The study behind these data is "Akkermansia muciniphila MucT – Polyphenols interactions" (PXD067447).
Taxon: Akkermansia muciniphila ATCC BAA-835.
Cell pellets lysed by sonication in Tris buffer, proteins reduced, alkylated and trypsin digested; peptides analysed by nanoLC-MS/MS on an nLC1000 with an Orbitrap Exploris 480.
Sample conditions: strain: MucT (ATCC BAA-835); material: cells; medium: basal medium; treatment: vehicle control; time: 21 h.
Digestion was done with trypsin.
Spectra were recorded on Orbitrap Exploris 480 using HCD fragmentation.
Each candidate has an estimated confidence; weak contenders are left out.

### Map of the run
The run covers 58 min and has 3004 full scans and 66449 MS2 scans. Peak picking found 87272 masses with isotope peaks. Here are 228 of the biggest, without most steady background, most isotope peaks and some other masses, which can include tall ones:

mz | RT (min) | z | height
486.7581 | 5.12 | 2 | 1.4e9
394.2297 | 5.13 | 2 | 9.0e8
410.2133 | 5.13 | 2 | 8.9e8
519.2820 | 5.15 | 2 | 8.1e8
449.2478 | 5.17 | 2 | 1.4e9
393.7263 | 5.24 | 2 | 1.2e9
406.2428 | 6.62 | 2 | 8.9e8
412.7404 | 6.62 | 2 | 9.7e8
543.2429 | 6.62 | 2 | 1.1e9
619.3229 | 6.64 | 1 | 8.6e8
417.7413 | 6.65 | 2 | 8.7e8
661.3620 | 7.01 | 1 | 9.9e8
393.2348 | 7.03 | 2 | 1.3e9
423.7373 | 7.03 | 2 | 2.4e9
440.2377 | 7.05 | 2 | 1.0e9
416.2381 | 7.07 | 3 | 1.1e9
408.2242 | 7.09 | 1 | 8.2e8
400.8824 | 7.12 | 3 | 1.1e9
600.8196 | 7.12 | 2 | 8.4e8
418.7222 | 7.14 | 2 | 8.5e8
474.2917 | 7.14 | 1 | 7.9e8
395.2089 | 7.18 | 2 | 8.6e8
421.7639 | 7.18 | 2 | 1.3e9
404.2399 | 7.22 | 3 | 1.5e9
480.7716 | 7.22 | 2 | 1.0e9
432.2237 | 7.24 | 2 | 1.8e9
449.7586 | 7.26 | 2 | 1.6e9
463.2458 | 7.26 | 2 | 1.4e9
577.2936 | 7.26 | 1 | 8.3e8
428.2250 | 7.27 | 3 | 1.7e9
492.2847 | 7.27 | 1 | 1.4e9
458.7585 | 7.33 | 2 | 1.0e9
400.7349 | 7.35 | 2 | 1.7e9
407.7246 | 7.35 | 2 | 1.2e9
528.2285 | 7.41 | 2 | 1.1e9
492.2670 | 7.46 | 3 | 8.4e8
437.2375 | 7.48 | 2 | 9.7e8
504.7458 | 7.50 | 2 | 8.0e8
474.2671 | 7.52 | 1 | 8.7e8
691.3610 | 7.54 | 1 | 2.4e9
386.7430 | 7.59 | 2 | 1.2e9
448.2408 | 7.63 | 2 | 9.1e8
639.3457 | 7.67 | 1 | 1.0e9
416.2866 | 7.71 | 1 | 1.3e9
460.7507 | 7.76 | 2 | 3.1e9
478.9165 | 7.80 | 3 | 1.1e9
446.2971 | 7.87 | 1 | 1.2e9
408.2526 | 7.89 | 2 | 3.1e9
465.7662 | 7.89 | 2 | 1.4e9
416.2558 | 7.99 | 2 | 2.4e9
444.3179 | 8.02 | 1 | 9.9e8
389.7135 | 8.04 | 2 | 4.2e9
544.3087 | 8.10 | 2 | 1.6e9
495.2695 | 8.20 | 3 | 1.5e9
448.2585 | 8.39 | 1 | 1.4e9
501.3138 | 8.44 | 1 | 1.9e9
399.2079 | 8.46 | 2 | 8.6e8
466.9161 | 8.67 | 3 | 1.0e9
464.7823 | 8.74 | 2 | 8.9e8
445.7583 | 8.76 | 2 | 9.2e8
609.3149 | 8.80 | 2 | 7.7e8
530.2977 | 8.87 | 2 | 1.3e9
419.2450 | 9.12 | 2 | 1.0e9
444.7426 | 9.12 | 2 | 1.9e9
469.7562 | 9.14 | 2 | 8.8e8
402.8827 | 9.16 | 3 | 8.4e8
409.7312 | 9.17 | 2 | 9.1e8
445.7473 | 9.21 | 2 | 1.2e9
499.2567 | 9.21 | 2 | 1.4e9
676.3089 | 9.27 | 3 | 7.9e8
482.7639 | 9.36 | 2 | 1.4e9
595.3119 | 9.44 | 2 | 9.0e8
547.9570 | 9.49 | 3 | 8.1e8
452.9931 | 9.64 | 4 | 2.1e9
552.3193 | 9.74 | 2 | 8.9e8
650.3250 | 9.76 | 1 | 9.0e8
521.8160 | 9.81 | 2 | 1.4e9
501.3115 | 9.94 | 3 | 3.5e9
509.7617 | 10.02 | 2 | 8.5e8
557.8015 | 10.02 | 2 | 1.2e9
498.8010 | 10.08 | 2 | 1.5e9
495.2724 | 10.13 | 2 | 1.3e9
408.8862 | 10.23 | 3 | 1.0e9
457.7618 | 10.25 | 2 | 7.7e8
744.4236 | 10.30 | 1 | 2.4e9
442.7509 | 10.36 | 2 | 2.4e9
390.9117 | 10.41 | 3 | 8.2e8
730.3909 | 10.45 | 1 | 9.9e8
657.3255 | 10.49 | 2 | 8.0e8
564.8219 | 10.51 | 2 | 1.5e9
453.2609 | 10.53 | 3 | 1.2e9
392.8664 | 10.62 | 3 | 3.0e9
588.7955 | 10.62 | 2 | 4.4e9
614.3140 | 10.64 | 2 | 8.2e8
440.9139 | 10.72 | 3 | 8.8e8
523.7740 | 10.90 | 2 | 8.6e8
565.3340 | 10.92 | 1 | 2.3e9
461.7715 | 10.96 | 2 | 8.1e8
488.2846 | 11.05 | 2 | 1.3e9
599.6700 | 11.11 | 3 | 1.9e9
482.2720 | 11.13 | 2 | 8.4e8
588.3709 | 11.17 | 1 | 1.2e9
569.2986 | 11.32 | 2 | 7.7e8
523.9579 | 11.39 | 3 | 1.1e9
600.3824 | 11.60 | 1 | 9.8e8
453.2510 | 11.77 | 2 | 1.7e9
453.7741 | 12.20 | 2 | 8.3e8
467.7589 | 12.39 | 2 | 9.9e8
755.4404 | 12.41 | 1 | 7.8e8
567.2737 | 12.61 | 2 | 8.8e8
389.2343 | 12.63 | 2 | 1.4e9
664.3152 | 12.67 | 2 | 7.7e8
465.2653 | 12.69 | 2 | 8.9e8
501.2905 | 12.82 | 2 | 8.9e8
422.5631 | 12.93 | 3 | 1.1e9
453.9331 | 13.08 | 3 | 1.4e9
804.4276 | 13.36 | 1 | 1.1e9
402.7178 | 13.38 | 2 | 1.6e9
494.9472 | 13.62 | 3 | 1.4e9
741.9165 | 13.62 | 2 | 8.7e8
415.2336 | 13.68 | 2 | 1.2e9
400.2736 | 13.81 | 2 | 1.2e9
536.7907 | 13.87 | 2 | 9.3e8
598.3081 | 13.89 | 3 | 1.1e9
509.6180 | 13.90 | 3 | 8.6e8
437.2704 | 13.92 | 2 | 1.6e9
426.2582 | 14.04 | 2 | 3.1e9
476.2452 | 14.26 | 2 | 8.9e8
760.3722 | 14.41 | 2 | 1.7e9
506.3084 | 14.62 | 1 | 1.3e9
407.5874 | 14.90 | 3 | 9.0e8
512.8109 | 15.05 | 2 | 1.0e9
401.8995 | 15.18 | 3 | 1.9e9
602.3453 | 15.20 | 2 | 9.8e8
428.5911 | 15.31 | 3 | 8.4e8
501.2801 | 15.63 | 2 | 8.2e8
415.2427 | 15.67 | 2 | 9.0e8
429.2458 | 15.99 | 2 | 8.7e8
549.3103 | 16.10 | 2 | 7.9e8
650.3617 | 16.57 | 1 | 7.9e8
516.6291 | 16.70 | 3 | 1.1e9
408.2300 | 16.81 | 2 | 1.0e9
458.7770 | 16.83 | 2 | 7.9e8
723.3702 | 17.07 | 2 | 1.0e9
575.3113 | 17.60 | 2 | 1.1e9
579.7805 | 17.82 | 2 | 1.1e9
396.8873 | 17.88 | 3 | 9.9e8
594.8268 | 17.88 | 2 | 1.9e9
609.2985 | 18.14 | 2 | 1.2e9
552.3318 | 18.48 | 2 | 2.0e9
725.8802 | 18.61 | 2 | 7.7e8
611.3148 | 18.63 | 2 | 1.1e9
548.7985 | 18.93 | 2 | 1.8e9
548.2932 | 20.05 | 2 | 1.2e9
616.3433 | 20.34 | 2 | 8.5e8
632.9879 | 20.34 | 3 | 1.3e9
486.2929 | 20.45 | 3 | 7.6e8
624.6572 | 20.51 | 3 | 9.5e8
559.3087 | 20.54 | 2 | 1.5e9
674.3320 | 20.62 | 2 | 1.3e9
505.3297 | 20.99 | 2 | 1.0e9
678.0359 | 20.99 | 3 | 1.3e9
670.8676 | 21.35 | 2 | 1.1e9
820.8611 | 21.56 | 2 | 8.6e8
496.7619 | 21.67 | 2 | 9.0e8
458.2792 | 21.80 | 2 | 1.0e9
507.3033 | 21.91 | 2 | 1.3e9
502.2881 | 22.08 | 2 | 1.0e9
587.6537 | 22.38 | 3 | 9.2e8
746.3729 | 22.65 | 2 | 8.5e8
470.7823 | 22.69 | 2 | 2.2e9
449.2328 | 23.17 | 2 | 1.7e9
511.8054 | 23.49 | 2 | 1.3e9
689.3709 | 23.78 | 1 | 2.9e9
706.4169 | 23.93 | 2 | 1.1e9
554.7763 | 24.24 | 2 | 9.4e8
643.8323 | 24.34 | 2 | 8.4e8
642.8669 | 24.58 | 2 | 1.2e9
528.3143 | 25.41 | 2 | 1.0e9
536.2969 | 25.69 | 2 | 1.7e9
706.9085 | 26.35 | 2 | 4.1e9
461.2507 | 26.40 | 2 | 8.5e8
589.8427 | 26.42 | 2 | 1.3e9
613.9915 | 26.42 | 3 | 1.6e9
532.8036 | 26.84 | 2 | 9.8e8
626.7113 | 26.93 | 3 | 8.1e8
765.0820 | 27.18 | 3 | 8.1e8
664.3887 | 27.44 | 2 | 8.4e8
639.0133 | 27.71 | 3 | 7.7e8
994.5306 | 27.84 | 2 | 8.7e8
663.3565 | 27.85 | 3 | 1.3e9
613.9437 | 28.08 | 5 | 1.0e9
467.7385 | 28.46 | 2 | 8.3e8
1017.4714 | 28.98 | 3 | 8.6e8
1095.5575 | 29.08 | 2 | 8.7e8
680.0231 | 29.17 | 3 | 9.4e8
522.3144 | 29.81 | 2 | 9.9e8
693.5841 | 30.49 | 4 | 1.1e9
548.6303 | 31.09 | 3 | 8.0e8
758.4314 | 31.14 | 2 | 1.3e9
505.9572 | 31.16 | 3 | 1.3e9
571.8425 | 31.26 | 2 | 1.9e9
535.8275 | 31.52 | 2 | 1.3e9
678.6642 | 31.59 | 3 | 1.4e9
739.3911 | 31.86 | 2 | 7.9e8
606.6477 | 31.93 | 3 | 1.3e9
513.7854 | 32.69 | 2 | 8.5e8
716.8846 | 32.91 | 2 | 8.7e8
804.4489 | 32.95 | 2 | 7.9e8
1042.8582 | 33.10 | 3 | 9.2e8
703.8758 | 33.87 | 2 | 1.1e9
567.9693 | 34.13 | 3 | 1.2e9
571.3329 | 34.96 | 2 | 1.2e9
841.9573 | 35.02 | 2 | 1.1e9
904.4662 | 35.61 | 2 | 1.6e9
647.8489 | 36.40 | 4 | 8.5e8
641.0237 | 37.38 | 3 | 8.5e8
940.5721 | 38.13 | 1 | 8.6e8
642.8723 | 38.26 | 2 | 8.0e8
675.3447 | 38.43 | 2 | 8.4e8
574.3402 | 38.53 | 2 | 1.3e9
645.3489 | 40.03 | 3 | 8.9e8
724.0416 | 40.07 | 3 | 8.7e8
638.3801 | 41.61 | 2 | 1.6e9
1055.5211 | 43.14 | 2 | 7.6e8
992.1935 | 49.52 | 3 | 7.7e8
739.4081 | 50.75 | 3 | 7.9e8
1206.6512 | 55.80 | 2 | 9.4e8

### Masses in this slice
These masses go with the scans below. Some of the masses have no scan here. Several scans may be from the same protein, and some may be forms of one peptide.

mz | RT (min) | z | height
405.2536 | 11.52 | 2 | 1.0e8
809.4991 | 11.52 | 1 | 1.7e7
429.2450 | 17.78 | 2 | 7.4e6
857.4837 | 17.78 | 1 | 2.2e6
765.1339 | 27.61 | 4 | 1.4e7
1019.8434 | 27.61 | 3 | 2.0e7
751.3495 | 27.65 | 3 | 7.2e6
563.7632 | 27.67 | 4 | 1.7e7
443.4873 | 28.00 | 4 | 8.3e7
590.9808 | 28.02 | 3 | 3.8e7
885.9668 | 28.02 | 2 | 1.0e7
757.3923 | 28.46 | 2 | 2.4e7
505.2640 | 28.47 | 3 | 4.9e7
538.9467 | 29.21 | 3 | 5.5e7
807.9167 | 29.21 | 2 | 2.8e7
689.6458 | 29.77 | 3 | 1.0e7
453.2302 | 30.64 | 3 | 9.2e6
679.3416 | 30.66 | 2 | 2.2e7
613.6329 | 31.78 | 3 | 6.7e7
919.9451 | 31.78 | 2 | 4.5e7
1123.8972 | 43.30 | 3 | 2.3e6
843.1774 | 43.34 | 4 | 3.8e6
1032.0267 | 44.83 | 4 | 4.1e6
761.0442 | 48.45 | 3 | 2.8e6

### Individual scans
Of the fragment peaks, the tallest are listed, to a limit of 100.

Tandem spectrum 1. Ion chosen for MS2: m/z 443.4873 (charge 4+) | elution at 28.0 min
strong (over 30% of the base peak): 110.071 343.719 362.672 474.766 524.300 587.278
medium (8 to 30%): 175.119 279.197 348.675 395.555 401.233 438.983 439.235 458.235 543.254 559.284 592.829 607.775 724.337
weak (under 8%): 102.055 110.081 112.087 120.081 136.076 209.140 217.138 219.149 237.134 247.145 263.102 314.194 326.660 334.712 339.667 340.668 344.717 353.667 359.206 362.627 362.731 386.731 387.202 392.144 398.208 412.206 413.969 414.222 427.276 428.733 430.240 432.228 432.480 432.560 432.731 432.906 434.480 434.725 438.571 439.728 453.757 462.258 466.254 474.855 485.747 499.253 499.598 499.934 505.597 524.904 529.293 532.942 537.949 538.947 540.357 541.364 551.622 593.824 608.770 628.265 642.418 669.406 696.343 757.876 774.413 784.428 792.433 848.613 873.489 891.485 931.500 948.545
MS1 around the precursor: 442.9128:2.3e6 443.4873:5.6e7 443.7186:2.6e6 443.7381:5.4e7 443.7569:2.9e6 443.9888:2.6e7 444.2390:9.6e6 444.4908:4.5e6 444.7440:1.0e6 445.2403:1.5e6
Labelled peaks:
  102.06 imm E
  110.07 imm H
  112.09 imm R-NH3
  120.08 imm F
  175.12 y1+
  209.14 int. HV-CO
  219.15 int. VF-CO
  237.13 int. HV
  247.15 int. VF
  263.10 int. FD
  279.20 y4++
  314.19 y2-NH3+
  334.71 y5-H2O++
  343.72 y5++
  353.67 b6-H2O++
  359.21 a3+
  362.67 b6++
  387.20 b3+
  392.14 int. FDE
  395.56 y9+++
  401.23 y6++
  412.21 b7++
  427.28 y3-NH3+
  430.24 a4+
  438.57 y10+++
  438.98 precursor-H2O++++
  439.24 precursor-H2O++++ 13C
  458.24 b4+
  466.25 y7-NH3++
  474.77 y7++
  524.30 y8++
  532.94 b13+++
  540.36 y4-NH3+
  543.25 b9++
  559.28 a5+
  587.28 b5+
  592.83 y9++
  607.78 b10++
  669.41 y5-NH3+
  696.34 a6+
  724.34 b6+
  784.43 y6-NH3+
  931.50 y7-NH3+
Best hit: TREAEHVFDELLRR
Certainty: 0.99

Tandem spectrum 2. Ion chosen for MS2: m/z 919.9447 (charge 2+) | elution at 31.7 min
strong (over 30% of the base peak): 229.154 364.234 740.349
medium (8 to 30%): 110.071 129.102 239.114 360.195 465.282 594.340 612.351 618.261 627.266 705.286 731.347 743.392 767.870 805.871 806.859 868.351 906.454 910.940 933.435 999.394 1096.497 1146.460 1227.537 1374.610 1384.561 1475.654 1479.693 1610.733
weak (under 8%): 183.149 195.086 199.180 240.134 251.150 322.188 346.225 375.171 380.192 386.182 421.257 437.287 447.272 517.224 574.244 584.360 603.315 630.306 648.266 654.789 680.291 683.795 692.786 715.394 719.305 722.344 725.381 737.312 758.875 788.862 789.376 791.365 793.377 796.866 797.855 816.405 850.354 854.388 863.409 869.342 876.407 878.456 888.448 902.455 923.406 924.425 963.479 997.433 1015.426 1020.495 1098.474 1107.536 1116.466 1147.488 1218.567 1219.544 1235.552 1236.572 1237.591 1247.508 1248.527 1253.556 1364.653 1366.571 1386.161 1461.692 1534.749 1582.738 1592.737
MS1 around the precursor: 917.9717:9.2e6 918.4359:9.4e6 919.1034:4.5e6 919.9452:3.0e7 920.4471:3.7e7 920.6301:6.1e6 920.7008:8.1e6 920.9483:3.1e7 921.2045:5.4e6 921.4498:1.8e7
Labelled peaks:
  110.07 imm H
  199.18 a2+
  229.15 y2+
  239.11 int. HT
  251.15 int. LH
  346.23 b3-H2O+
  360.20 y3+
  364.23 b3+
  375.17 int. KDM
  386.18 int. HTF
  437.29 a4+
  447.27 b4-H2O+
  465.28 b4+
  517.22 int. HTFM
  594.34 b5-H2O+
  603.32 y5+
  612.35 b5+
  715.39 a6+
  725.38 b6-H2O+
  731.35 b13-H2O++
  740.35 b13++
  743.39 b6+
  796.87 b14-H2O++
  797.86 y14-H2O++
  805.87 b14++
  806.86 y14++
  854.39 b15++
  863.41 y15++
  876.41 y8+
  878.46 a7+
  888.45 b7-H2O+
  906.45 b7+
  910.94 precursor-H2O++
  933.44 y9+
  963.48 b8+
  1020.50 b9+
  1096.50 y10+
  1107.54 b10+
  1218.57 b11-H2O+
  1227.54 y11+
  1236.57 b11+
  1364.65 b12+
  1374.61 y12+
  1461.69 b13-H2O+
  1475.65 y13+
  1479.69 b13+
  1582.74 a14+
  1610.73 b14+
Best hit: LLHTFMYGGSEKDMPI
Certainty: 0.99

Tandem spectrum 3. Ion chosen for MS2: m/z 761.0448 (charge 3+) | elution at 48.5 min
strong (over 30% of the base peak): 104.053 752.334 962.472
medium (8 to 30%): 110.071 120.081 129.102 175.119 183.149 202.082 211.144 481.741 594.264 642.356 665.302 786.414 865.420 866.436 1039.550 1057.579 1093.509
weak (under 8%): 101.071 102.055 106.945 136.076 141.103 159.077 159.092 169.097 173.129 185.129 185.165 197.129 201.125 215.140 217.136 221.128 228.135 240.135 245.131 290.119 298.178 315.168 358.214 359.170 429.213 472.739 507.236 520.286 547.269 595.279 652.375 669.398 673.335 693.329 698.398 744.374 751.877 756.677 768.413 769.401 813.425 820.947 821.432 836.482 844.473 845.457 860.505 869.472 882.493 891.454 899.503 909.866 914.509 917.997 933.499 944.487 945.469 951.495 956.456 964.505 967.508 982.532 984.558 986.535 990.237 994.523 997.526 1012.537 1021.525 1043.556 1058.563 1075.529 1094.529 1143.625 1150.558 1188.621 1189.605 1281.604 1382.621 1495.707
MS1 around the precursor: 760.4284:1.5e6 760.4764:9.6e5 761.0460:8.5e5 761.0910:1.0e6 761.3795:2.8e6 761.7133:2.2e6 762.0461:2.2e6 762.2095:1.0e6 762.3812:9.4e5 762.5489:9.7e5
Labelled peaks:
  104.05 imm M
  120.08 imm F
  159.08 int. TG
  173.13 int. LS-CO
  175.12 y1+
  183.15 int. PL-CO
  197.13 int. LT-H2O
  201.13 int. LS
  202.08 b2+
  211.14 int. PL
  215.14 int. LT
  217.14 int. PF-CO
  228.14 int. NI
  245.13 int. PF
  290.12 int. TGM
  298.18 int. PLS
  315.17 b3+
  358.21 int. PFI
  359.17 int. NPF
  429.21 b4+
  472.74 y9-H2O++
  481.74 y9++
  507.24 y4+
  547.27 y10++
  594.26 y5+
  665.30 y6+
  673.34 b6+
  752.33 y7+
  768.41 b7-H2O+
  769.40 b7-NH3+
  786.41 b7+
  865.42 y8+
  899.50 b8+
  962.47 y9+
  982.53 b9-H2O+
  1039.55 b10-H2O+
  1057.58 b10+
  1093.51 y10+
  1188.62 b11+
  1382.62 y13+
  1495.71 y14+
Best hit: SNINPFILTGMMPLSASSMNR
Certainty: 0.99

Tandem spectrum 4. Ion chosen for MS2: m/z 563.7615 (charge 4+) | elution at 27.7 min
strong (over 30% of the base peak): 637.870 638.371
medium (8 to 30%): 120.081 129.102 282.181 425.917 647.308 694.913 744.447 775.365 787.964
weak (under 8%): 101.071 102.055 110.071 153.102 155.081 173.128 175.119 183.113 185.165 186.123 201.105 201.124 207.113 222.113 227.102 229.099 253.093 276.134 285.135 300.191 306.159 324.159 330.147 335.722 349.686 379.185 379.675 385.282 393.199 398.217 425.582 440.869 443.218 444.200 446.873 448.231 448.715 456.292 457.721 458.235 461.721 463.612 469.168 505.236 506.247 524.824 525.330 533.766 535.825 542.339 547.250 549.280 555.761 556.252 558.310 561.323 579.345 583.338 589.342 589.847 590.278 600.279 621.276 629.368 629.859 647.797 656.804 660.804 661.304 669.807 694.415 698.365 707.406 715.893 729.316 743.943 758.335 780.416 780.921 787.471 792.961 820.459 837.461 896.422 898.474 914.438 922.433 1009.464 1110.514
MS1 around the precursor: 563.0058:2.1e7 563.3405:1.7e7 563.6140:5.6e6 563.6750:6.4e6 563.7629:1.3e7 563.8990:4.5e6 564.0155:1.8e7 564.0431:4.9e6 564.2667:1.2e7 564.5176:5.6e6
Labelled peaks:
  101.07 imm Q
  102.06 imm E
  110.07 imm H
  120.08 imm F
  175.12 y1+
  186.12 b2+
  222.11 y3++
  282.18 b3-NH3+
  306.16 y2+
  324.16 y5++
  330.15 int. PMT
  349.69 b6++
  379.68 y6-NH3++
  393.20 b7++
  398.22 int. LFH
  443.22 y3+
  446.87 y11+++
  448.72 b8-H2O++
  457.72 b8++
  461.72 y7++
  469.17 int. HDSE
  505.24 y8++
  506.25 b9++
  547.25 y9-NH3++
  555.76 y9++
  583.34 b5+
  621.28 y10++
  647.31 y5+
  656.80 b12-H2O++
  660.80 y11-H2O++
  661.30 y11-H2O++ 13C
  669.81 y11++
  698.37 b6+
  758.34 y6-NH3+
  775.37 y6+
  896.42 b8-H2O+
  914.44 b8+
  922.43 y7+
  1009.46 y8+
  1110.51 y9+
Best hit: GKLFHDSEPMTSFQGFHMR
Certainty: 0.90

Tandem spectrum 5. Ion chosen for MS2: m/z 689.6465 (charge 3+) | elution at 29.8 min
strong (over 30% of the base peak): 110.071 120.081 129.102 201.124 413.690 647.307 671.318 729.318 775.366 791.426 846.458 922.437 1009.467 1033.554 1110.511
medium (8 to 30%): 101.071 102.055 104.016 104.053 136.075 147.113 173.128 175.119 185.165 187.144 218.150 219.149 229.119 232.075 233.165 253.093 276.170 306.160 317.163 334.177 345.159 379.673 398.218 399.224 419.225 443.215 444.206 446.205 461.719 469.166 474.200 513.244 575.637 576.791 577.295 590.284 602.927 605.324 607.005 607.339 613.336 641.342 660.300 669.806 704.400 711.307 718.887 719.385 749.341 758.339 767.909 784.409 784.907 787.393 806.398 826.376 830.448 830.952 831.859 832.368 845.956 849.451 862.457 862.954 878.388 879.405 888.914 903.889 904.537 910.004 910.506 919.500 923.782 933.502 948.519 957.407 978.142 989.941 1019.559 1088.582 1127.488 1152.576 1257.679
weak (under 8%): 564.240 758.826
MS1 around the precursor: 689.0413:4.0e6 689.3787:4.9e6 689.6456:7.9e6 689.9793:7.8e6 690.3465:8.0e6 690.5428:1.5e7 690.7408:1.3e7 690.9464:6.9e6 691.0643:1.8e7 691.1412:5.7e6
Against scan 4, the neutral mass is about 185.10 Da lighter. Recurring here: that scan's y3+, y5+, y6+, y7+, y7++, y8+, y9+ and y11++. Shifted by that mass, divided by the ion's charge: scan 4's b9++ to 413.69 (b7++ here).
Labelled peaks:
  101.07 imm Q
  102.06 imm E
  104.05 imm M
  110.07 imm H
  120.08 imm F
  175.12 y1+
  233.17 a2+
  306.16 y2+
  379.67 y6-NH3++
  398.22 b3+
  413.69 b7++
  443.22 y3+
  461.72 y7++
  469.17 int. HDSE
  513.24 b4+
  564.24 b10-H2O++
  590.28 y4+
  602.93 y15+++
  647.31 y5+
  669.81 y11++
  711.31 b6-H2O+
  729.32 b6+
  758.34 y6-NH3+
  775.37 y6+
  826.38 b7+
  903.89 y15++
  922.44 y7+
  957.41 b8+
  1009.47 y8+
  1110.51 y9+
  1127.49 b10-H2O+
Best hit: LFHDSEPMTSFQGFHMR
Certainty: 0.99

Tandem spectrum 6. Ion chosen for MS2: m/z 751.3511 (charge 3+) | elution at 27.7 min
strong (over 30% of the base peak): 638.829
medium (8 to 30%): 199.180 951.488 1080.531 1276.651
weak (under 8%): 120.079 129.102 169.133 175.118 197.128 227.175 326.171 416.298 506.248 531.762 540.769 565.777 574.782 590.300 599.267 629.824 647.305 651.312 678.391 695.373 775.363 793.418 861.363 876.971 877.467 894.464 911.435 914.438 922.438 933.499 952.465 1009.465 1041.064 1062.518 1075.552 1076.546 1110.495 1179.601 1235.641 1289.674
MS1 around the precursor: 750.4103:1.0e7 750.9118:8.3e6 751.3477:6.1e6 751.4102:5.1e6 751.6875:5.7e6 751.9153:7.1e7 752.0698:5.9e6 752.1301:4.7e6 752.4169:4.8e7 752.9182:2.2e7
The same neutral mass as scan 4, at another charge and at about the same time. The peaks in common include scan 4's b8+, b9++, y1+, y5+, y6+, y7+, y8+ and y9+.
Labelled peaks:
  120.08 imm F
  175.12 y1+
  506.25 b9++
  647.31 y5+
  775.36 y6+
  914.44 b8+
  922.44 y7+
  1009.47 y8+
  1110.50 y9+
Best hit: GKLFHDSEPMTSFQGFHMR
Certainty: 0.90
Probable second peptide in the scan: ILPVEGTDFDLRK/2 at m/z 751.92, with b2+ 227.18, y3+ 416.30, y5+ 678.39, y6+ 793.42, y7+ 894.46, y8+ 951.49, y9+ 1080.53, y10+ 1179.60, y11+ 1276.65

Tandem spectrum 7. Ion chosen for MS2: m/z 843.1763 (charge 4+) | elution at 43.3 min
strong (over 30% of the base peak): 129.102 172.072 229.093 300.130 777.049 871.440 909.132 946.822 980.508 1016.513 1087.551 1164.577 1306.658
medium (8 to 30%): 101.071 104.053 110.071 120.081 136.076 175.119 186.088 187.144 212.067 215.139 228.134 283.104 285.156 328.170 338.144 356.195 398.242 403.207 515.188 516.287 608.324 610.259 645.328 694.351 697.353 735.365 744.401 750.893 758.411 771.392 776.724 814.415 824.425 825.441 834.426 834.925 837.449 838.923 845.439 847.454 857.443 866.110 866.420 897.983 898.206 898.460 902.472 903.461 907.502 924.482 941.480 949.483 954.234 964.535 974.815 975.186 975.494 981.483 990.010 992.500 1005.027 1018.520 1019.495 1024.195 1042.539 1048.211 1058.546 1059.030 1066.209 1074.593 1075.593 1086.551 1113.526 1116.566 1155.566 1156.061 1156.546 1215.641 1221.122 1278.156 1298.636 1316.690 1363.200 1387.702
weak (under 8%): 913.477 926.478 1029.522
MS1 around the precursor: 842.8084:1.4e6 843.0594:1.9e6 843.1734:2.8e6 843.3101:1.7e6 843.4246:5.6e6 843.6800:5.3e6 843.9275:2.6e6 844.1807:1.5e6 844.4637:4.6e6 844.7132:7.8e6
Labelled peaks:
  104.05 imm M
  110.07 imm H
  120.08 imm F
  172.07 b2+
  175.12 y1+
  186.09 int. AN
  187.14 int. TL-CO
  212.07 b3-NH3+
  215.14 int. TL
  228.13 int. NL
  229.09 b3+
  283.10 b4-NH3+
  285.16 int. LGN
  300.13 b4+
  398.24 int. LLGN
  403.21 y4+
  515.19 b6-NH3+
  516.29 y5+
  608.32 y12++
  645.33 y6+
  694.35 y14++
  750.89 y15++
  758.41 y7+
  776.72 y22+++
  814.42 y23+++
  824.43 y16++
  838.92 precursor-NH3++++
  845.44 y8+
  871.44 b26+++
  902.47 y9+
  909.13 b27+++
  924.48 y18++
  946.82 y27+++
  980.51 y28+++
  981.48 y19-NH3++
  990.01 y19++
  1016.51 y10+
  1024.20 y29+++
  1042.54 b11+
  1058.55 y20++
  1087.55 y11+
  1155.57 y22-H2O++
  1156.06 y22-NH3++
  1164.58 y22++
  1215.64 y12+
  1221.12 y23++
  1278.16 y24++
  1306.66 b26++
  1363.20 b27++
  1387.70 y14+
Best hit: NGGAMTLLGNLPDHMTVFLGDKANGSLEINGGR
Certainty: 0.99

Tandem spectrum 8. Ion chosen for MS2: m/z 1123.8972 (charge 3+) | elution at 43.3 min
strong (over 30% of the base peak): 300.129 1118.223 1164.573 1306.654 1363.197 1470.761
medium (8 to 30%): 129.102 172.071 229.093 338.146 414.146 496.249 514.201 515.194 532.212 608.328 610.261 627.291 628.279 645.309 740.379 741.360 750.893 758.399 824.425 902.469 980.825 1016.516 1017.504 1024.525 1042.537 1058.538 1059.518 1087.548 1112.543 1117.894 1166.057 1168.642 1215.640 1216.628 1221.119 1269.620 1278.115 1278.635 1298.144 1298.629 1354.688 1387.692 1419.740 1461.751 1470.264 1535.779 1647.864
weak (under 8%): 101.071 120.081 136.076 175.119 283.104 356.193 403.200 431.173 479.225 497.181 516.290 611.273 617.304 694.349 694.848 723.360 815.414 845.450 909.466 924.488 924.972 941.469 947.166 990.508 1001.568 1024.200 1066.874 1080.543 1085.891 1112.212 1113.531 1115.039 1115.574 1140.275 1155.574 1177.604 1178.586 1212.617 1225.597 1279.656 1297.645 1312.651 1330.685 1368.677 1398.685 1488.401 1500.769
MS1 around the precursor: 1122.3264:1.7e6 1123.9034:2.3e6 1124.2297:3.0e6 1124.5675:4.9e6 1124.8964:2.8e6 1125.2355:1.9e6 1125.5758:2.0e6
The same neutral mass as scan 7, at another charge and at about the same time. Shared peaks include that scan's y14+, y14++, y15++, y16++, y18++, y20++, y22++ and y23++.
Labelled peaks:
  120.08 imm F
  172.07 b2+
  175.12 y1+
  229.09 b3+
  283.10 b4-NH3+
  300.13 b4+
  403.20 y4+
  414.15 b5-NH3+
  431.17 b5+
  514.20 b6-H2O+
  515.19 b6-NH3+
  516.29 y5+
  532.21 b6+
  608.33 y12++
  627.29 b7-H2O+
  628.28 b7-NH3+
  645.31 b7+
  694.35 y14++
  694.85 y14++ 13C
  740.38 b8-H2O+
  741.36 b8-NH3+
  750.89 y15++
  758.40 b8+
  815.41 b9+
  824.43 y16++
  845.45 y8+
  902.47 y9+
  924.49 y18++
  1016.52 y10+
  1024.53 b11-H2O+
  1042.54 b11+
  1058.54 y20++
  1066.87 y31+++
  1087.55 y11+
  1117.89 precursor-H2O+++
  1118.22 precursor-NH3+++
  1155.57 y22-H2O++
  1164.57 y22++
  1177.60 b23++
  1212.62 y23-NH3++
  1215.64 y12+
  1221.12 y23++
  1225.60 b24-H2O++
  1269.62 y24-NH3++
  1278.12 y24++
  1297.65 b26-H2O++
  1298.14 b26-NH3++
  1306.65 b26++
  1312.65 y13-H2O+
  1330.69 y13+
  1354.69 b27-NH3++
  1363.20 b27++
  1387.69 y14+
  1419.74 y27++
  1461.75 y28-NH3++
  1470.26 y28++
  1470.76 y28++ 13C
  1500.77 y15+
  1535.78 y29++
  1647.86 y16+
Best hit: NGGAMTLLGNLPDHMTVFLGDKANGSLEINGGR
Certainty: 0.99

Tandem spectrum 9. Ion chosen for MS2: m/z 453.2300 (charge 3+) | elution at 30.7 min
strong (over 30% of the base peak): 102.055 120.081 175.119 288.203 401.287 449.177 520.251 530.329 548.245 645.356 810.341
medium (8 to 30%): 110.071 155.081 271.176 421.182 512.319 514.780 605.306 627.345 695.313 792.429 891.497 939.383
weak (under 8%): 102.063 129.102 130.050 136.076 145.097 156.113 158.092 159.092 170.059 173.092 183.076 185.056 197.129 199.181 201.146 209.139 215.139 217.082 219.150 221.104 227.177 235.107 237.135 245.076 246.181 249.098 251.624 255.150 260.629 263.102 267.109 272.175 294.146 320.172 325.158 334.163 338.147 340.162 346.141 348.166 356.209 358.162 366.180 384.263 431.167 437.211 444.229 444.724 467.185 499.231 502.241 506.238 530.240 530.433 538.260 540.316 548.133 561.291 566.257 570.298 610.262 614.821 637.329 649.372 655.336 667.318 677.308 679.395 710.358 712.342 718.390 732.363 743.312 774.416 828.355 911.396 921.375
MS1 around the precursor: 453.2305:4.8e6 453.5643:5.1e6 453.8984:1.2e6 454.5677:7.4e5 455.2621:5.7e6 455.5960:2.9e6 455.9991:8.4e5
Labelled peaks:
  102.06 a1+
  110.07 imm H
  120.08 imm F
  158.09 y1-NH3+
  173.09 a2+
  175.12 y1+
  183.08 b2-H2O+
  199.18 int. LL-CO
  201.15 y3++
  209.14 int. HV-CO
  217.08 int. DE-CO
  227.18 int. LL
  235.11 int. FD-CO
  237.14 int. HV
  245.08 int. DE
  249.10 int. EH-H2O
  263.10 int. FD
  267.11 int. EH
  271.18 y2-NH3+
  288.20 y2+
  338.15 int. AEH
  358.16 int. DEL
  384.26 y3-NH3+
  401.29 y3+
  437.21 int. AEHV
  449.18 b4-H2O+
  467.19 b4+
  499.23 int. HVFD
  512.32 y4-H2O+
  514.78 y8++
  530.33 y4+
  538.26 a5+
  548.25 b5-H2O+
  566.26 b5+
  570.30 y9-H2O++
  614.82 y10++
  627.35 y5-H2O+
  645.36 y5+
  695.31 b6-H2O+
  774.42 y6-H2O+
  792.43 y6+
  810.34 b7-H2O+
  828.36 b7+
  891.50 y7+
  939.38 b8-H2O+
Best hit: EAEHVFDELLR
Certainty: 0.99

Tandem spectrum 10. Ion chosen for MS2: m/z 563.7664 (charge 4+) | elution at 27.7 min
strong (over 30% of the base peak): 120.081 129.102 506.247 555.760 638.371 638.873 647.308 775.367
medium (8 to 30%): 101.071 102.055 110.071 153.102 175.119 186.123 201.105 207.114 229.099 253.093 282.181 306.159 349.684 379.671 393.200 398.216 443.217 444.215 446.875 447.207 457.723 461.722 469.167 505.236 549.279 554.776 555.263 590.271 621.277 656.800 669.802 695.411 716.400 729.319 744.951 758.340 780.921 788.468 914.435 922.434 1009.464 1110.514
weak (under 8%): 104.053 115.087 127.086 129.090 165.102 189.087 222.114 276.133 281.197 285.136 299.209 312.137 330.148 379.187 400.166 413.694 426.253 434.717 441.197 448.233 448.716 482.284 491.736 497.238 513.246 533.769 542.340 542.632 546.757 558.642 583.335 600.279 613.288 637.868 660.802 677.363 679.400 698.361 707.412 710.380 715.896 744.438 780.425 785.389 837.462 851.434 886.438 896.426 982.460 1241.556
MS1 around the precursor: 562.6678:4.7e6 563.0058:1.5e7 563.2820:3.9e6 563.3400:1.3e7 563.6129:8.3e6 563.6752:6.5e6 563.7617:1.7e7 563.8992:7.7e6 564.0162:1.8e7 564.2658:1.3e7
The same neutral mass as scan 6, in a different charge state and at about the same time. The peaks in common include that scan's b8+, b9++, y1+, y5+, y6+, y7+, y8+ and y9+.
Labelled peaks:
  101.07 imm Q
  102.06 imm E
  104.05 imm M
  110.07 imm H
  120.08 imm F
  175.12 y1+
  186.12 b2+
  189.09 int. TS
  201.11 int. PM-CO
  222.11 y3++
  229.10 int. PM
  253.09 int. HD
  276.13 int. FQ
  281.20 b3-H2O+
  282.18 b3-NH3+
  285.14 int. FH
  299.21 b3+
  306.16 y2+
  312.14 int. PMT-H2O
  330.15 int. PMT
  349.68 b6++
  379.67 y6-NH3++
  393.20 b7++
  398.22 int. LFH
  443.22 y3+
  446.88 y11+++
  447.21 y11+++ 13C
  448.72 b8-H2O++
  457.72 b8++
  461.72 y7++
  469.17 int. HDSE
  497.24 b9-H2O++
  505.24 y8++
  506.25 b9++
  513.25 int. LFHD
  546.76 y9-H2O++
  555.76 y9++
  583.34 b5+
  613.29 b11-H2O++
  621.28 y10++
  647.31 y5+
  656.80 b12-H2O++
  660.80 y11-H2O++
  669.80 y11++
  698.36 b6+
  758.34 y6-NH3+
  775.37 y6+
  785.39 b7+
  886.44 a8+
  896.43 b8-H2O+
  914.44 b8+
  922.43 y7+
  1009.46 y8+
  1110.51 y9+
  1241.56 y10+
Best hit: GKLFHDSEPMTSFQGFHMR
Certainty: 0.98

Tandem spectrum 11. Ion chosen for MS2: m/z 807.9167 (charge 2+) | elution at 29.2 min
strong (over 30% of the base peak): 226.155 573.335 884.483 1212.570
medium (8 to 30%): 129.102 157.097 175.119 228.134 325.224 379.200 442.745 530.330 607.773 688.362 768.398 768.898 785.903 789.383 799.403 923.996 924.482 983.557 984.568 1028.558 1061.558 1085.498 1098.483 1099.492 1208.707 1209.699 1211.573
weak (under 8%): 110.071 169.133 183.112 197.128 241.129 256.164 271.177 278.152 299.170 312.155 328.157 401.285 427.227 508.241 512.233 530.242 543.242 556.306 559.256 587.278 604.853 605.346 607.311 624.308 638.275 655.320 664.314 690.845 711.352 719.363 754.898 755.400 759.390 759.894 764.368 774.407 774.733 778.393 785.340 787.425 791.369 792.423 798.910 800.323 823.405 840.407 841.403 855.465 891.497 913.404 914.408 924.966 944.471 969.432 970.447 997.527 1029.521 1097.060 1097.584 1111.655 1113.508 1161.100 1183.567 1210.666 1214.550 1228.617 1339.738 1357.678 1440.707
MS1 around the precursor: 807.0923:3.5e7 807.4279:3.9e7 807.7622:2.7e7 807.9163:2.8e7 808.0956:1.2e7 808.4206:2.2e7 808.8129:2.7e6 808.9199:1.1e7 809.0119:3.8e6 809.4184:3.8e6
Compared with scan 1, the neutral mass is about 156.10 Da lighter. The peaks in common include that scan's b5+, b10++ and y1+.
Labelled peaks:
  110.07 imm H
  175.12 y1+
  241.13 b2-NH3+
  271.18 y2-NH3+
  401.29 y3+
  530.33 y4+
  587.28 b5+
  607.77 b10++
  655.32 b11-H2O++
  664.31 b11++
  774.41 y6-H2O+
  792.42 y6+
  798.91 precursor-H2O++
  799.40 precursor-NH3++
  823.41 b7+
  891.50 y7+
  1028.56 y8+
  1085.50 b9+
  1214.55 b10+
  1228.62 y10+
  1357.68 y11+
  1440.71 b12+
Best hit: TREAEHVFDELLR
Certainty: 0.99
Probable second peptide in the scan: VGAAGAFHEEELPKVPVDPTSLR/3 at m/z 807.09, with b2+ 157.10, b3+ 228.13, b4+ 299.17, b6+ 427.23, y5+ 573.34, y6+ 688.36, b8+ 711.35, y7+ 787.43, y8+ 884.48, y9+ 983.56, b11+ 1098.48, y11+ 1208.71, b12+ 1211.57

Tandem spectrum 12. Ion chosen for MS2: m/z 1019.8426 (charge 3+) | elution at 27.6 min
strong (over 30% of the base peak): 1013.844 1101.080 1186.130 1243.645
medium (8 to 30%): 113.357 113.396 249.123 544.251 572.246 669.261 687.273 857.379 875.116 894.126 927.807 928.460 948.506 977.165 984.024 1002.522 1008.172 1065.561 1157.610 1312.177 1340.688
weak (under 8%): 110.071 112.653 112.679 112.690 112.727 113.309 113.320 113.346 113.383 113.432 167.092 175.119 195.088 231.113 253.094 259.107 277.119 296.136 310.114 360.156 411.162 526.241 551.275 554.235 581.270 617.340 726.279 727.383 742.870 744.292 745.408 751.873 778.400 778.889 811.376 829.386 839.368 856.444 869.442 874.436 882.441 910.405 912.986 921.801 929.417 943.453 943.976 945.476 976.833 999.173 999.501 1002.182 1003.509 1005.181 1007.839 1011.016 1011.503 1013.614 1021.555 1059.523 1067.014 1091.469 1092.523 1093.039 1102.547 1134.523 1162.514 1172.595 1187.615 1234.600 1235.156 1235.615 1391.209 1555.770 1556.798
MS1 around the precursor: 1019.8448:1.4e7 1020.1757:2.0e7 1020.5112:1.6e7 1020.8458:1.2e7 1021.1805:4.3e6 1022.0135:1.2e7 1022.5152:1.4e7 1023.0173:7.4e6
Labelled peaks:
  110.07 imm H
  167.09 int. GH-CO
  175.12 y1+
  195.09 int. GH
  249.12 a2+
  253.09 int. HD
  259.11 b2-H2O+
  277.12 b2+
  296.14 int. TGH
  310.11 int. GHD
  360.16 b3-H2O+
  411.16 int. TGHD
  544.25 a5+
  554.24 b5-H2O+
  572.25 b5+
  617.34 y5+
  669.26 b6-H2O+
  687.27 b6+
  726.28 b7-H2O+
  727.38 y6-H2O+
  742.87 b14-H2O++
  744.29 b7+
  745.41 y6+
  751.87 b14++
  778.40 y14++
  829.39 a8+
  839.37 b8-H2O+
  856.44 y15++
  857.38 b8+
  874.44 y7+
  894.13 y25+++
  910.41 b9-H2O+
  912.99 y16++
  927.81 y26+++
  928.46 y8-NH3+
  943.45 b18++
  945.48 y8+
  948.51 y17++
  976.83 y27+++
  977.17 y27+++ 13C
  984.02 y18++
  1013.84 precursor-H2O+++
  1059.52 y9+
  1065.56 y19++
  1091.47 b10+
  1101.08 y20++
  1134.52 a11+
  1157.61 y21++
  1162.51 b11+
  1172.60 y10+
  1186.13 y22++
  1243.65 y23++
  1312.18 y24++
  1340.69 y25++
  1391.21 y26++
  1555.77 y14+
Best hit: EFTGHDGLAYAALRPSAQLNAEQNQVTR
Certainty: 0.99

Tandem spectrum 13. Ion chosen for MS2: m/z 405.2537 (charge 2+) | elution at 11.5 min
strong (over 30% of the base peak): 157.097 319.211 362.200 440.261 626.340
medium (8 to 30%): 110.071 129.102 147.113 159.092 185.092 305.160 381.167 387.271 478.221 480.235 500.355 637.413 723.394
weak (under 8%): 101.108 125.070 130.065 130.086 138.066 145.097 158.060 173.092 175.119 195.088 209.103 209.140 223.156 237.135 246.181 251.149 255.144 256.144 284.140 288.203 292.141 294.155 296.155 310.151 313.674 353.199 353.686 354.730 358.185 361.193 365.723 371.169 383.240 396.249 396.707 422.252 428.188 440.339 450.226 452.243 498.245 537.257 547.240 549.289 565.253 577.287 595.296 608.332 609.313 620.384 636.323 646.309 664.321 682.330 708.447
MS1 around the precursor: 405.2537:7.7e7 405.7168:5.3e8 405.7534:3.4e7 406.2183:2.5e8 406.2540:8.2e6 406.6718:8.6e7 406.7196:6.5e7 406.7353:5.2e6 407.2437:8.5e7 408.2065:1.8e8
Labelled peaks:
  110.07 imm H
  145.10 a2+
  173.09 b2+
  175.12 y1+
  288.20 y2+
  292.14 b3-H2O+
  310.15 b3+
  319.21 y5++
  354.73 y6++
  387.27 y3+
  396.25 precursor-H2O++
  500.36 y4+
  620.38 y5-NH3+
  637.41 y5+
  708.45 y6+
Best hit: TAHLVIR
Certainty: 0.98
Probable second peptide in the scan: SPWGHVK/2 at m/z 405.72, with y1+ 147.11, b2+ 185.09, y2+ 246.18, b3+ 371.17, y3+ 383.24, y4+ 440.26, b5+ 565.25, y5+ 626.34, b6+ 664.32, y6+ 723.39

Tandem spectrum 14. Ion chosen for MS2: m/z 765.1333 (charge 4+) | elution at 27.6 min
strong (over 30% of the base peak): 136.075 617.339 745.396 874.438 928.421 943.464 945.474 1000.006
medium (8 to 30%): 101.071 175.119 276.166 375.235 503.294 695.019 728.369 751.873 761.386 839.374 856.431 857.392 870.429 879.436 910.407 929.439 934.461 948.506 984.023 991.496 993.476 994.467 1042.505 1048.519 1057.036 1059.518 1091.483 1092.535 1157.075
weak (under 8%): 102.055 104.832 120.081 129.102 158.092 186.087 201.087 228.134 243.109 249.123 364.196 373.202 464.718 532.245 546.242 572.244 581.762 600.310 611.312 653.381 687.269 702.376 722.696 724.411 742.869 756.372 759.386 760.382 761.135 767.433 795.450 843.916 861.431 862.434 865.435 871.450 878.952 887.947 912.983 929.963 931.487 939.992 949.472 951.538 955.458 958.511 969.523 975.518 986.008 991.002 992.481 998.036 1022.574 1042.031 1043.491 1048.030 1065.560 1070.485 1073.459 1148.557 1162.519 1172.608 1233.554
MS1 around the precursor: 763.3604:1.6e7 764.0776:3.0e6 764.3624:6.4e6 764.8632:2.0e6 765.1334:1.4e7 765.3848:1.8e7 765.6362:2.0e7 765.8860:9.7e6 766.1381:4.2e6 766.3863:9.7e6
Same neutral mass as scan 12, in a different charge state and at about the same time. Shared peaks include that scan's y7+, y8+, y9+, y10+, y16++, y17++, y18++ and y19++.
Labelled peaks:
  101.07 imm Q
  102.06 a1+
  120.08 imm F
  136.08 imm Y
  158.09 y1-NH3+
  175.12 y1+
  186.09 int. NA
  201.09 int. AE
  228.13 int. LN
  243.11 int. QN
  249.12 a2+
  276.17 y2+
  364.20 y6-H2O++
  373.20 y6++
  375.24 y3+
  503.29 y4+
  546.24 b10++
  572.24 b5+
  581.76 b11++
  600.31 y5-NH3+
  611.31 int. PSAQLN
  617.34 y5+
  687.27 b6+
  728.37 y6-NH3+
  742.87 b14-H2O++
  745.40 y6+
  751.87 b14++
  839.37 b8-H2O+
  843.92 b16++
  870.43 b17-H2O++
  874.44 y7+
  879.44 b17++
  910.41 b9-H2O+
  912.98 y16++
  928.42 b9+
  934.46 b18-H2O++
  939.99 y17-NH3++
  943.46 b18++
  945.47 y8+
  948.51 y17++
  975.52 y18-NH3++
  984.02 y18++
  991.00 b19-H2O++
  991.50 b19-NH3++
  1000.01 b19++
  1048.03 b20-H2O++
  1048.52 b20-NH3++
  1057.04 b20++
  1059.52 y9+
  1065.56 y19++
  1073.46 b10-H2O+
  1091.48 b10+
  1092.54 b21++
  1148.56 b22-NH3++
  1157.08 b22++
  1162.52 b11+
  1172.61 y10+
  1233.55 b12+
Best hit: EFTGHDGLAYAALRPSAQLNAEQNQVTR
Certainty: 0.99

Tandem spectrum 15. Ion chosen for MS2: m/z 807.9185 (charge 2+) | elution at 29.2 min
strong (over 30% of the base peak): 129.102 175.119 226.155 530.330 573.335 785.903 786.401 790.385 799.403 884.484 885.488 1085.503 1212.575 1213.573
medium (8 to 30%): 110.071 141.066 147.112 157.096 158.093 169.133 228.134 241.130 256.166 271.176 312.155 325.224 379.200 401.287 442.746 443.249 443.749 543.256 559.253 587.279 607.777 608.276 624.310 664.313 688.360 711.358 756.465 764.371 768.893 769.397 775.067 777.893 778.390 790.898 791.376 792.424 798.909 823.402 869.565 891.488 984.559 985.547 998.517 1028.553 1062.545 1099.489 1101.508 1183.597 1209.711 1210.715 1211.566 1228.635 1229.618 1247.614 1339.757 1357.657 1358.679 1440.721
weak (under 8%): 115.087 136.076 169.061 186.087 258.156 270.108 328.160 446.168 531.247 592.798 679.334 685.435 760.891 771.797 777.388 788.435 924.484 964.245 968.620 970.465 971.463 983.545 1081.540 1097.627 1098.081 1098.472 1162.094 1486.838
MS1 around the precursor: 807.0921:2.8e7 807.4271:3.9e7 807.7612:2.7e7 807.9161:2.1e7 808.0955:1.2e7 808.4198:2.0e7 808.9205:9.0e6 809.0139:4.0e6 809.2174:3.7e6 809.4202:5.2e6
Same precursor as scan 11 and at about the same time. The peaks in common include that scan's y1+, y3+, y4+, y6+, y7+, y8+, y10+ and y11+.
Labelled peaks:
  110.07 imm H
  158.09 y1-NH3+
  175.12 y1+
  241.13 b2-NH3+
  258.16 b2+
  271.18 y2-NH3+
  401.29 y3+
  530.33 y4+
  543.26 b9++
  587.28 b5+
  607.78 b10++
  608.28 b10++ 13C
  664.31 b11++
  679.33 y11++
  792.42 y6+
  798.91 precursor-H2O++
  799.40 precursor-NH3++
  823.40 b7+
  891.49 y7+
  970.47 b8+
  971.46 b8+ 13C
  1028.55 y8+
  1085.50 b9+
  1228.64 y10+
  1357.66 y11+
  1440.72 b12+
Best hit: TREAEHVFDELLR
Certainty: 0.99
Probable second peptide in the scan: VGAAGAFHEEELPKVPVDPTSLR/3 at m/z 807.09, with b2+ 157.10, b3+ 228.13, y5+ 573.34, y6+ 688.36, b8+ 711.36, y8+ 884.48, b12+ 1211.57

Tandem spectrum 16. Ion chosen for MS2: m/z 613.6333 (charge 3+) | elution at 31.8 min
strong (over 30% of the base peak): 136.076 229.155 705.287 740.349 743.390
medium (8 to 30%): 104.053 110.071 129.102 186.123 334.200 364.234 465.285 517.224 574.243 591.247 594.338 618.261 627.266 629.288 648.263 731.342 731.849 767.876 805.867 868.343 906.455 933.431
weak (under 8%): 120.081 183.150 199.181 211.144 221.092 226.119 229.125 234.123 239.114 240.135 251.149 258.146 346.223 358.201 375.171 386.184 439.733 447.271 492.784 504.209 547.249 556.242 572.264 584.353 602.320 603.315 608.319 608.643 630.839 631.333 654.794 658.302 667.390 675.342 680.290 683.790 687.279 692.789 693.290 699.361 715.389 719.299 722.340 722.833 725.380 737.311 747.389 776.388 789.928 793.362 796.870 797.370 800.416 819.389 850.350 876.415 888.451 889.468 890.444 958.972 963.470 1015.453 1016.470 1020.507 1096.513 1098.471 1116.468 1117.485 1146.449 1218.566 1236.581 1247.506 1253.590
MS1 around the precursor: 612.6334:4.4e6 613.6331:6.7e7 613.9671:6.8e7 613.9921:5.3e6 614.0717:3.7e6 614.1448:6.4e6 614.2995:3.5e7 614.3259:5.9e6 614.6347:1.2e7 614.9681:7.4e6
Same neutral mass as scan 2, in a different charge state and at about the same time. Recurring here: scan 2's b11+, b13++, b14++, y2+, y5+, y8+, y9+ and y10+.
Labelled peaks:
  104.05 imm M
  110.07 imm H
  120.08 imm F
  136.08 imm Y
  199.18 a2+
  211.14 y2-H2O+
  221.09 int. YG
  229.16 y2+
  239.11 int. HT
  240.14 int. EK-H2O
  251.15 int. LH
  258.15 int. EK
  346.22 b3-H2O+
  364.23 b3+
  375.17 int. KDM
  386.18 int. HTF
  447.27 b4-H2O+
  465.29 b4+
  504.21 int. EKDM
  517.22 int. HTFM
  594.34 b5-H2O+
  603.32 y5+
  725.38 b6-H2O+
  731.34 b13-H2O++
  731.85 b13-NH3++
  740.35 b13++
  743.39 b6+
  796.87 b14-H2O++
  797.37 b14-NH3++
  805.87 b14++
  819.39 y7+
  876.42 y8+
  888.45 b7-H2O+
  906.46 b7+
  933.43 y9+
  963.47 b8+
  1020.51 b9+
  1096.51 y10+
  1218.57 b11-H2O+
  1236.58 b11+
Best hit: LLHTFMYGGSEKDMPI
Certainty: 0.99
Probable second peptide in the scan: NFKAEVYVLTKEEGGR/3 at m/z 613.99, with y5+ 547.25, y6+ 675.34, y7+ 776.39, y8+ 889.47

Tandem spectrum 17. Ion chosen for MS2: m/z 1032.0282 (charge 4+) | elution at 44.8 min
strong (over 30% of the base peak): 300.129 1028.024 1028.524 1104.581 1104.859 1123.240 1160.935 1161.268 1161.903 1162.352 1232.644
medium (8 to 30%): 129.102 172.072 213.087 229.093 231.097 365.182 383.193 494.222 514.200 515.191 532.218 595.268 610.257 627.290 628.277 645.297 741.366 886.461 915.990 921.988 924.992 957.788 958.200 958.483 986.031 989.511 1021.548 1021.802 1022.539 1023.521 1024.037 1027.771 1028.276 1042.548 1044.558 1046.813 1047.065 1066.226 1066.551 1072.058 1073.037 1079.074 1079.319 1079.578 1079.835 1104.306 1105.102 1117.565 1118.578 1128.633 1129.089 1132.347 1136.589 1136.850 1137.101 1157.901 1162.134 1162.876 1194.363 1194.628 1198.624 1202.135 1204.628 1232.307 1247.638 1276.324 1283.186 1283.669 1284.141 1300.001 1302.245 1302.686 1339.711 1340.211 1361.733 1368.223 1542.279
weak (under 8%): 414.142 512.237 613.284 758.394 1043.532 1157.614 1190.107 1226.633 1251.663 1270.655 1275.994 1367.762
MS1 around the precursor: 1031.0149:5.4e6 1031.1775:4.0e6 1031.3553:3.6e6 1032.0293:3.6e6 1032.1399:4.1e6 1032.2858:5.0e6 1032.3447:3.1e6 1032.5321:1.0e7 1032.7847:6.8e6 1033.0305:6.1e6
Relative to scan 7, the neutral mass is about 755.41 Da heavier. The peaks in common include that scan's b2+, b3+, b4+ and b11+. Moved by the same mass, divided by the ion's charge: scan 7's y12++ to 986.03 (y19++ here), y14++ to 1072.06 (y21++ here), y16++ to 1202.14 (y23++ here), y22++ to 1542.28 (y29++ here), y22+++ to 1028.52 (y29+++ here).
Labelled peaks:
  172.07 b2+
  229.09 b3+
  300.13 b4+
  414.14 b5-NH3+
  514.20 b6-H2O+
  515.19 b6-NH3+
  532.22 b6+
  627.29 b7-H2O+
  628.28 b7-NH3+
  645.30 b7+
  741.37 b8-NH3+
  758.39 b8+
  886.46 y17++
  921.99 y18++
  986.03 y19++
  1027.77 precursor-NH3++++
  1028.02 precursor-NH3++++ 13C
  1028.28 precursor-NH3++++ 13C2
  1028.52 y29+++
  1042.55 b11+
  1043.53 y20++
  1044.56 y10+
  1066.23 y30+++
  1066.55 y30+++ 13C
  1072.06 y21++
  1123.24 y32+++
  1160.94 y33+++
  1161.27 y33+++ 13C
  1198.62 y34+++
  1202.14 y23++
  1232.31 y35+++
  1232.64 y35+++ 13C
  1251.66 y24++
  1275.99 y36+++
  1276.32 y36+++ 13C
  1542.28 y29++
Best hit: NGGAMTLLGNLPDHMTVFLGDKANGSLEINGGRLLMGQGR
Certainty: 0.90

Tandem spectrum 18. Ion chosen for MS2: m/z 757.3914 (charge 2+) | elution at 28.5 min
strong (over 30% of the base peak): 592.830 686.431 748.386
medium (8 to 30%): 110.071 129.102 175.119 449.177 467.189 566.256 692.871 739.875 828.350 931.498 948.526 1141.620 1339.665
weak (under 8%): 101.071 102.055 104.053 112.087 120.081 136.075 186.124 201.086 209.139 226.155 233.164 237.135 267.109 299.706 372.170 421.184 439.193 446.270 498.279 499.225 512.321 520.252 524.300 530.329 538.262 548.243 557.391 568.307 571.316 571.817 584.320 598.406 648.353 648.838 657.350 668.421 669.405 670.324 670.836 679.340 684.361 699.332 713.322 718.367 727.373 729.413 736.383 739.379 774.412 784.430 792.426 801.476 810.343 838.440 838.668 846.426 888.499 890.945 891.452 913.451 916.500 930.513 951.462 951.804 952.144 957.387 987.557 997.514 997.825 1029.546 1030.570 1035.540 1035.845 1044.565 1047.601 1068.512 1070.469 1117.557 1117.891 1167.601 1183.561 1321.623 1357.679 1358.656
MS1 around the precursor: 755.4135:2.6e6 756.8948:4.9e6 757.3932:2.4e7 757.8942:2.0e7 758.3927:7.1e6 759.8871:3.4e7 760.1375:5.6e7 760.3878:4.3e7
Relative to scan 9, this peptide measures about 156.10 Da heavier. Recurring here: scan 9's b4+, b5+, b7+ and y1+. Moved by the same mass, divided by the ion's charge: scan 9's y3+ to 557.39 (y4+ here), y4+ to 686.43 (y5+ here), y6+ to 948.53 (y7+ here), y7+ to 1047.60 (y8+ here), y8++ to 592.83 (y9++ here).
Labelled peaks:
  102.06 a1+
  110.07 imm H
  112.09 imm R-NH3
  120.08 imm F
  175.12 y1+
  201.09 b2+
  209.14 int. HV-CO
  237.14 int. HV
  267.11 int. EH
  439.19 a4+
  449.18 b4-H2O+
  467.19 b4+
  512.32 int. ELLR
  524.30 y8++
  538.26 a5+
  548.24 b5-H2O+
  557.39 y4+
  566.26 b5+
  584.32 y9-NH3++
  592.83 y9++
  648.35 y10-H2O++
  648.84 y10-NH3++
  657.35 y10++
  668.42 y5-H2O+
  669.41 y5-NH3+
  684.36 y11-NH3++
  686.43 y5+
  692.87 y11++
  713.32 b6+
  748.39 precursor-H2O++
  784.43 y6-NH3+
  810.34 b7-H2O+
  828.35 b7+
  930.51 y7-H2O+
  931.50 y7-NH3+
  948.53 y7+
  957.39 b8+
  1030.57 y8-NH3+
  1047.60 y8+
  1070.47 b9+
  1183.56 b10+
  1339.67 b11+
Best hit: EAEHVFDELLRR
Certainty: 0.99

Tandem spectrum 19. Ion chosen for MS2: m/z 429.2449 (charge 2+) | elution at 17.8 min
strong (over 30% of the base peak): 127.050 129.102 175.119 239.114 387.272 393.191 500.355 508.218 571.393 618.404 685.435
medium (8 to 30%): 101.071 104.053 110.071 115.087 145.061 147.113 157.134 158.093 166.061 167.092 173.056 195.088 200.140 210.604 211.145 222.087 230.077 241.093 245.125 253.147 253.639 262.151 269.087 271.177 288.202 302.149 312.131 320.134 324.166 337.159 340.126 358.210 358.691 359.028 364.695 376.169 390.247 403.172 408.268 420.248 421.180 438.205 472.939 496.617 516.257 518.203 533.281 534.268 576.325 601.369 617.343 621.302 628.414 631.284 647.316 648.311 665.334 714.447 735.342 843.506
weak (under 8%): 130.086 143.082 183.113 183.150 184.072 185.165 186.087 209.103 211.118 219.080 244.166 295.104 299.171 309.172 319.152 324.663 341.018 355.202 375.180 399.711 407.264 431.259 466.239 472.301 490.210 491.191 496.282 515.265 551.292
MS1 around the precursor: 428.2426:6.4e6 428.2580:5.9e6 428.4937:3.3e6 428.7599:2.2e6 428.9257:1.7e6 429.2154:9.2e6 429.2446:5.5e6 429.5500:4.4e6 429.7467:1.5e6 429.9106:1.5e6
Labelled peaks:
  145.06 a2+
  158.09 y1-NH3+
  173.06 b2+
  175.12 y1+
  186.09 int. GGA
  230.08 b3+
  269.09 b4-H2O+
  271.18 y2-NH3+
  288.20 y2+
  299.17 int. GGAL
  340.13 b5-H2O+
  387.27 y3+
  500.36 y4+
  571.39 y5+
  628.41 y6+
  685.44 y7+
Best hit: GDGGALVIR
Certainty: 0.99
Probable second peptide in the scan: QAHTLNIDMSR/3 at m/z 429.22, with y2+ 262.15, y3+ 393.19, y4+ 508.22, b5+ 551.29, y5+ 621.30, b6+ 665.33, y6+ 735.34

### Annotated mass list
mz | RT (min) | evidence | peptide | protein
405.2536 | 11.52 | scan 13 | TAHLVIR | Uncharacterized protein (B2UPR4)
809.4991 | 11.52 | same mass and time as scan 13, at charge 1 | TAHLVIR | Uncharacterized protein (B2UPR4)
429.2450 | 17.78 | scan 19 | GDGGALVIR | Uncharacterized protein (B2UPR4)
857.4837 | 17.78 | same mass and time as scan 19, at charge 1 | GDGGALVIR | Uncharacterized protein (B2UPR4)
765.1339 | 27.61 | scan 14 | EFTGHDGLAYAALRPSAQLNAEQNQVTR | Uncharacterized protein (B2UPR4)
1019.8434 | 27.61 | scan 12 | EFTGHDGLAYAALRPSAQLNAEQNQVTR | Uncharacterized protein (B2UPR4)
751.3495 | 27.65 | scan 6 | GKLFHDSEPMTSFQGFHMR | Uncharacterized protein (B2UPR4)
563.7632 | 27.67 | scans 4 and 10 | GKLFHDSEPMTSFQGFHMR | Uncharacterized protein (B2UPR4)
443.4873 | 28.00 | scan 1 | TREAEHVFDELLRR | Uncharacterized protein (B2UPR4)
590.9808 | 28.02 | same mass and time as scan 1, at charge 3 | TREAEHVFDELLRR | Uncharacterized protein (B2UPR4)
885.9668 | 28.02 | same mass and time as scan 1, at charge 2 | TREAEHVFDELLRR | Uncharacterized protein (B2UPR4)
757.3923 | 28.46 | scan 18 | EAEHVFDELLRR | Uncharacterized protein (B2UPR4)
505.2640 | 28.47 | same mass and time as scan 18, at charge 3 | EAEHVFDELLRR | Uncharacterized protein (B2UPR4)
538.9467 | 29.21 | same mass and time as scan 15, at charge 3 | TREAEHVFDELLR | Uncharacterized protein (B2UPR4)
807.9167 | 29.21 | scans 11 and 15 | TREAEHVFDELLR | Uncharacterized protein (B2UPR4)
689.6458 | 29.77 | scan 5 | LFHDSEPMTSFQGFHMR | Uncharacterized protein (B2UPR4)
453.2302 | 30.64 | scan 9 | EAEHVFDELLR | Uncharacterized protein (B2UPR4)
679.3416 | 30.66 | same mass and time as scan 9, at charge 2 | EAEHVFDELLR | Uncharacterized protein (B2UPR4)
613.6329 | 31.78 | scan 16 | LLHTFMYGGSEKDMPI | Uncharacterized protein (B2UPR4)
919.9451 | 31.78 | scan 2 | LLHTFMYGGSEKDMPI | Uncharacterized protein (B2UPR4)
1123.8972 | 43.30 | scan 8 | NGGAMTLLGNLPDHMTVFLGDKANGSLEINGGR | Uncharacterized protein (B2UPR4)
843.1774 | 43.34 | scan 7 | NGGAMTLLGNLPDHMTVFLGDKANGSLEINGGR | Uncharacterized protein (B2UPR4)
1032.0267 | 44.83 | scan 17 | NGGAMTLLGNLPDHMTVFLGDKANGSLEINGGRLLMGQGR | Uncharacterized protein (B2UPR4)
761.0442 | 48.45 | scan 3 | SNINPFILTGMMPLSASSMNR | Uncharacterized protein (B2UPR4)

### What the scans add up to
- Scans 1, 2, 3, 4, 5, 6, 7, 8, 9, 10, 11, 12, 13, 14, 15, 16, 17, 18 and 19: 13 peptides of Uncharacterized protein (Amuc_2133, B2UPR4). These scans cover residues 2-22, 75-121, 220-228 and 239-315 of its 315 residues.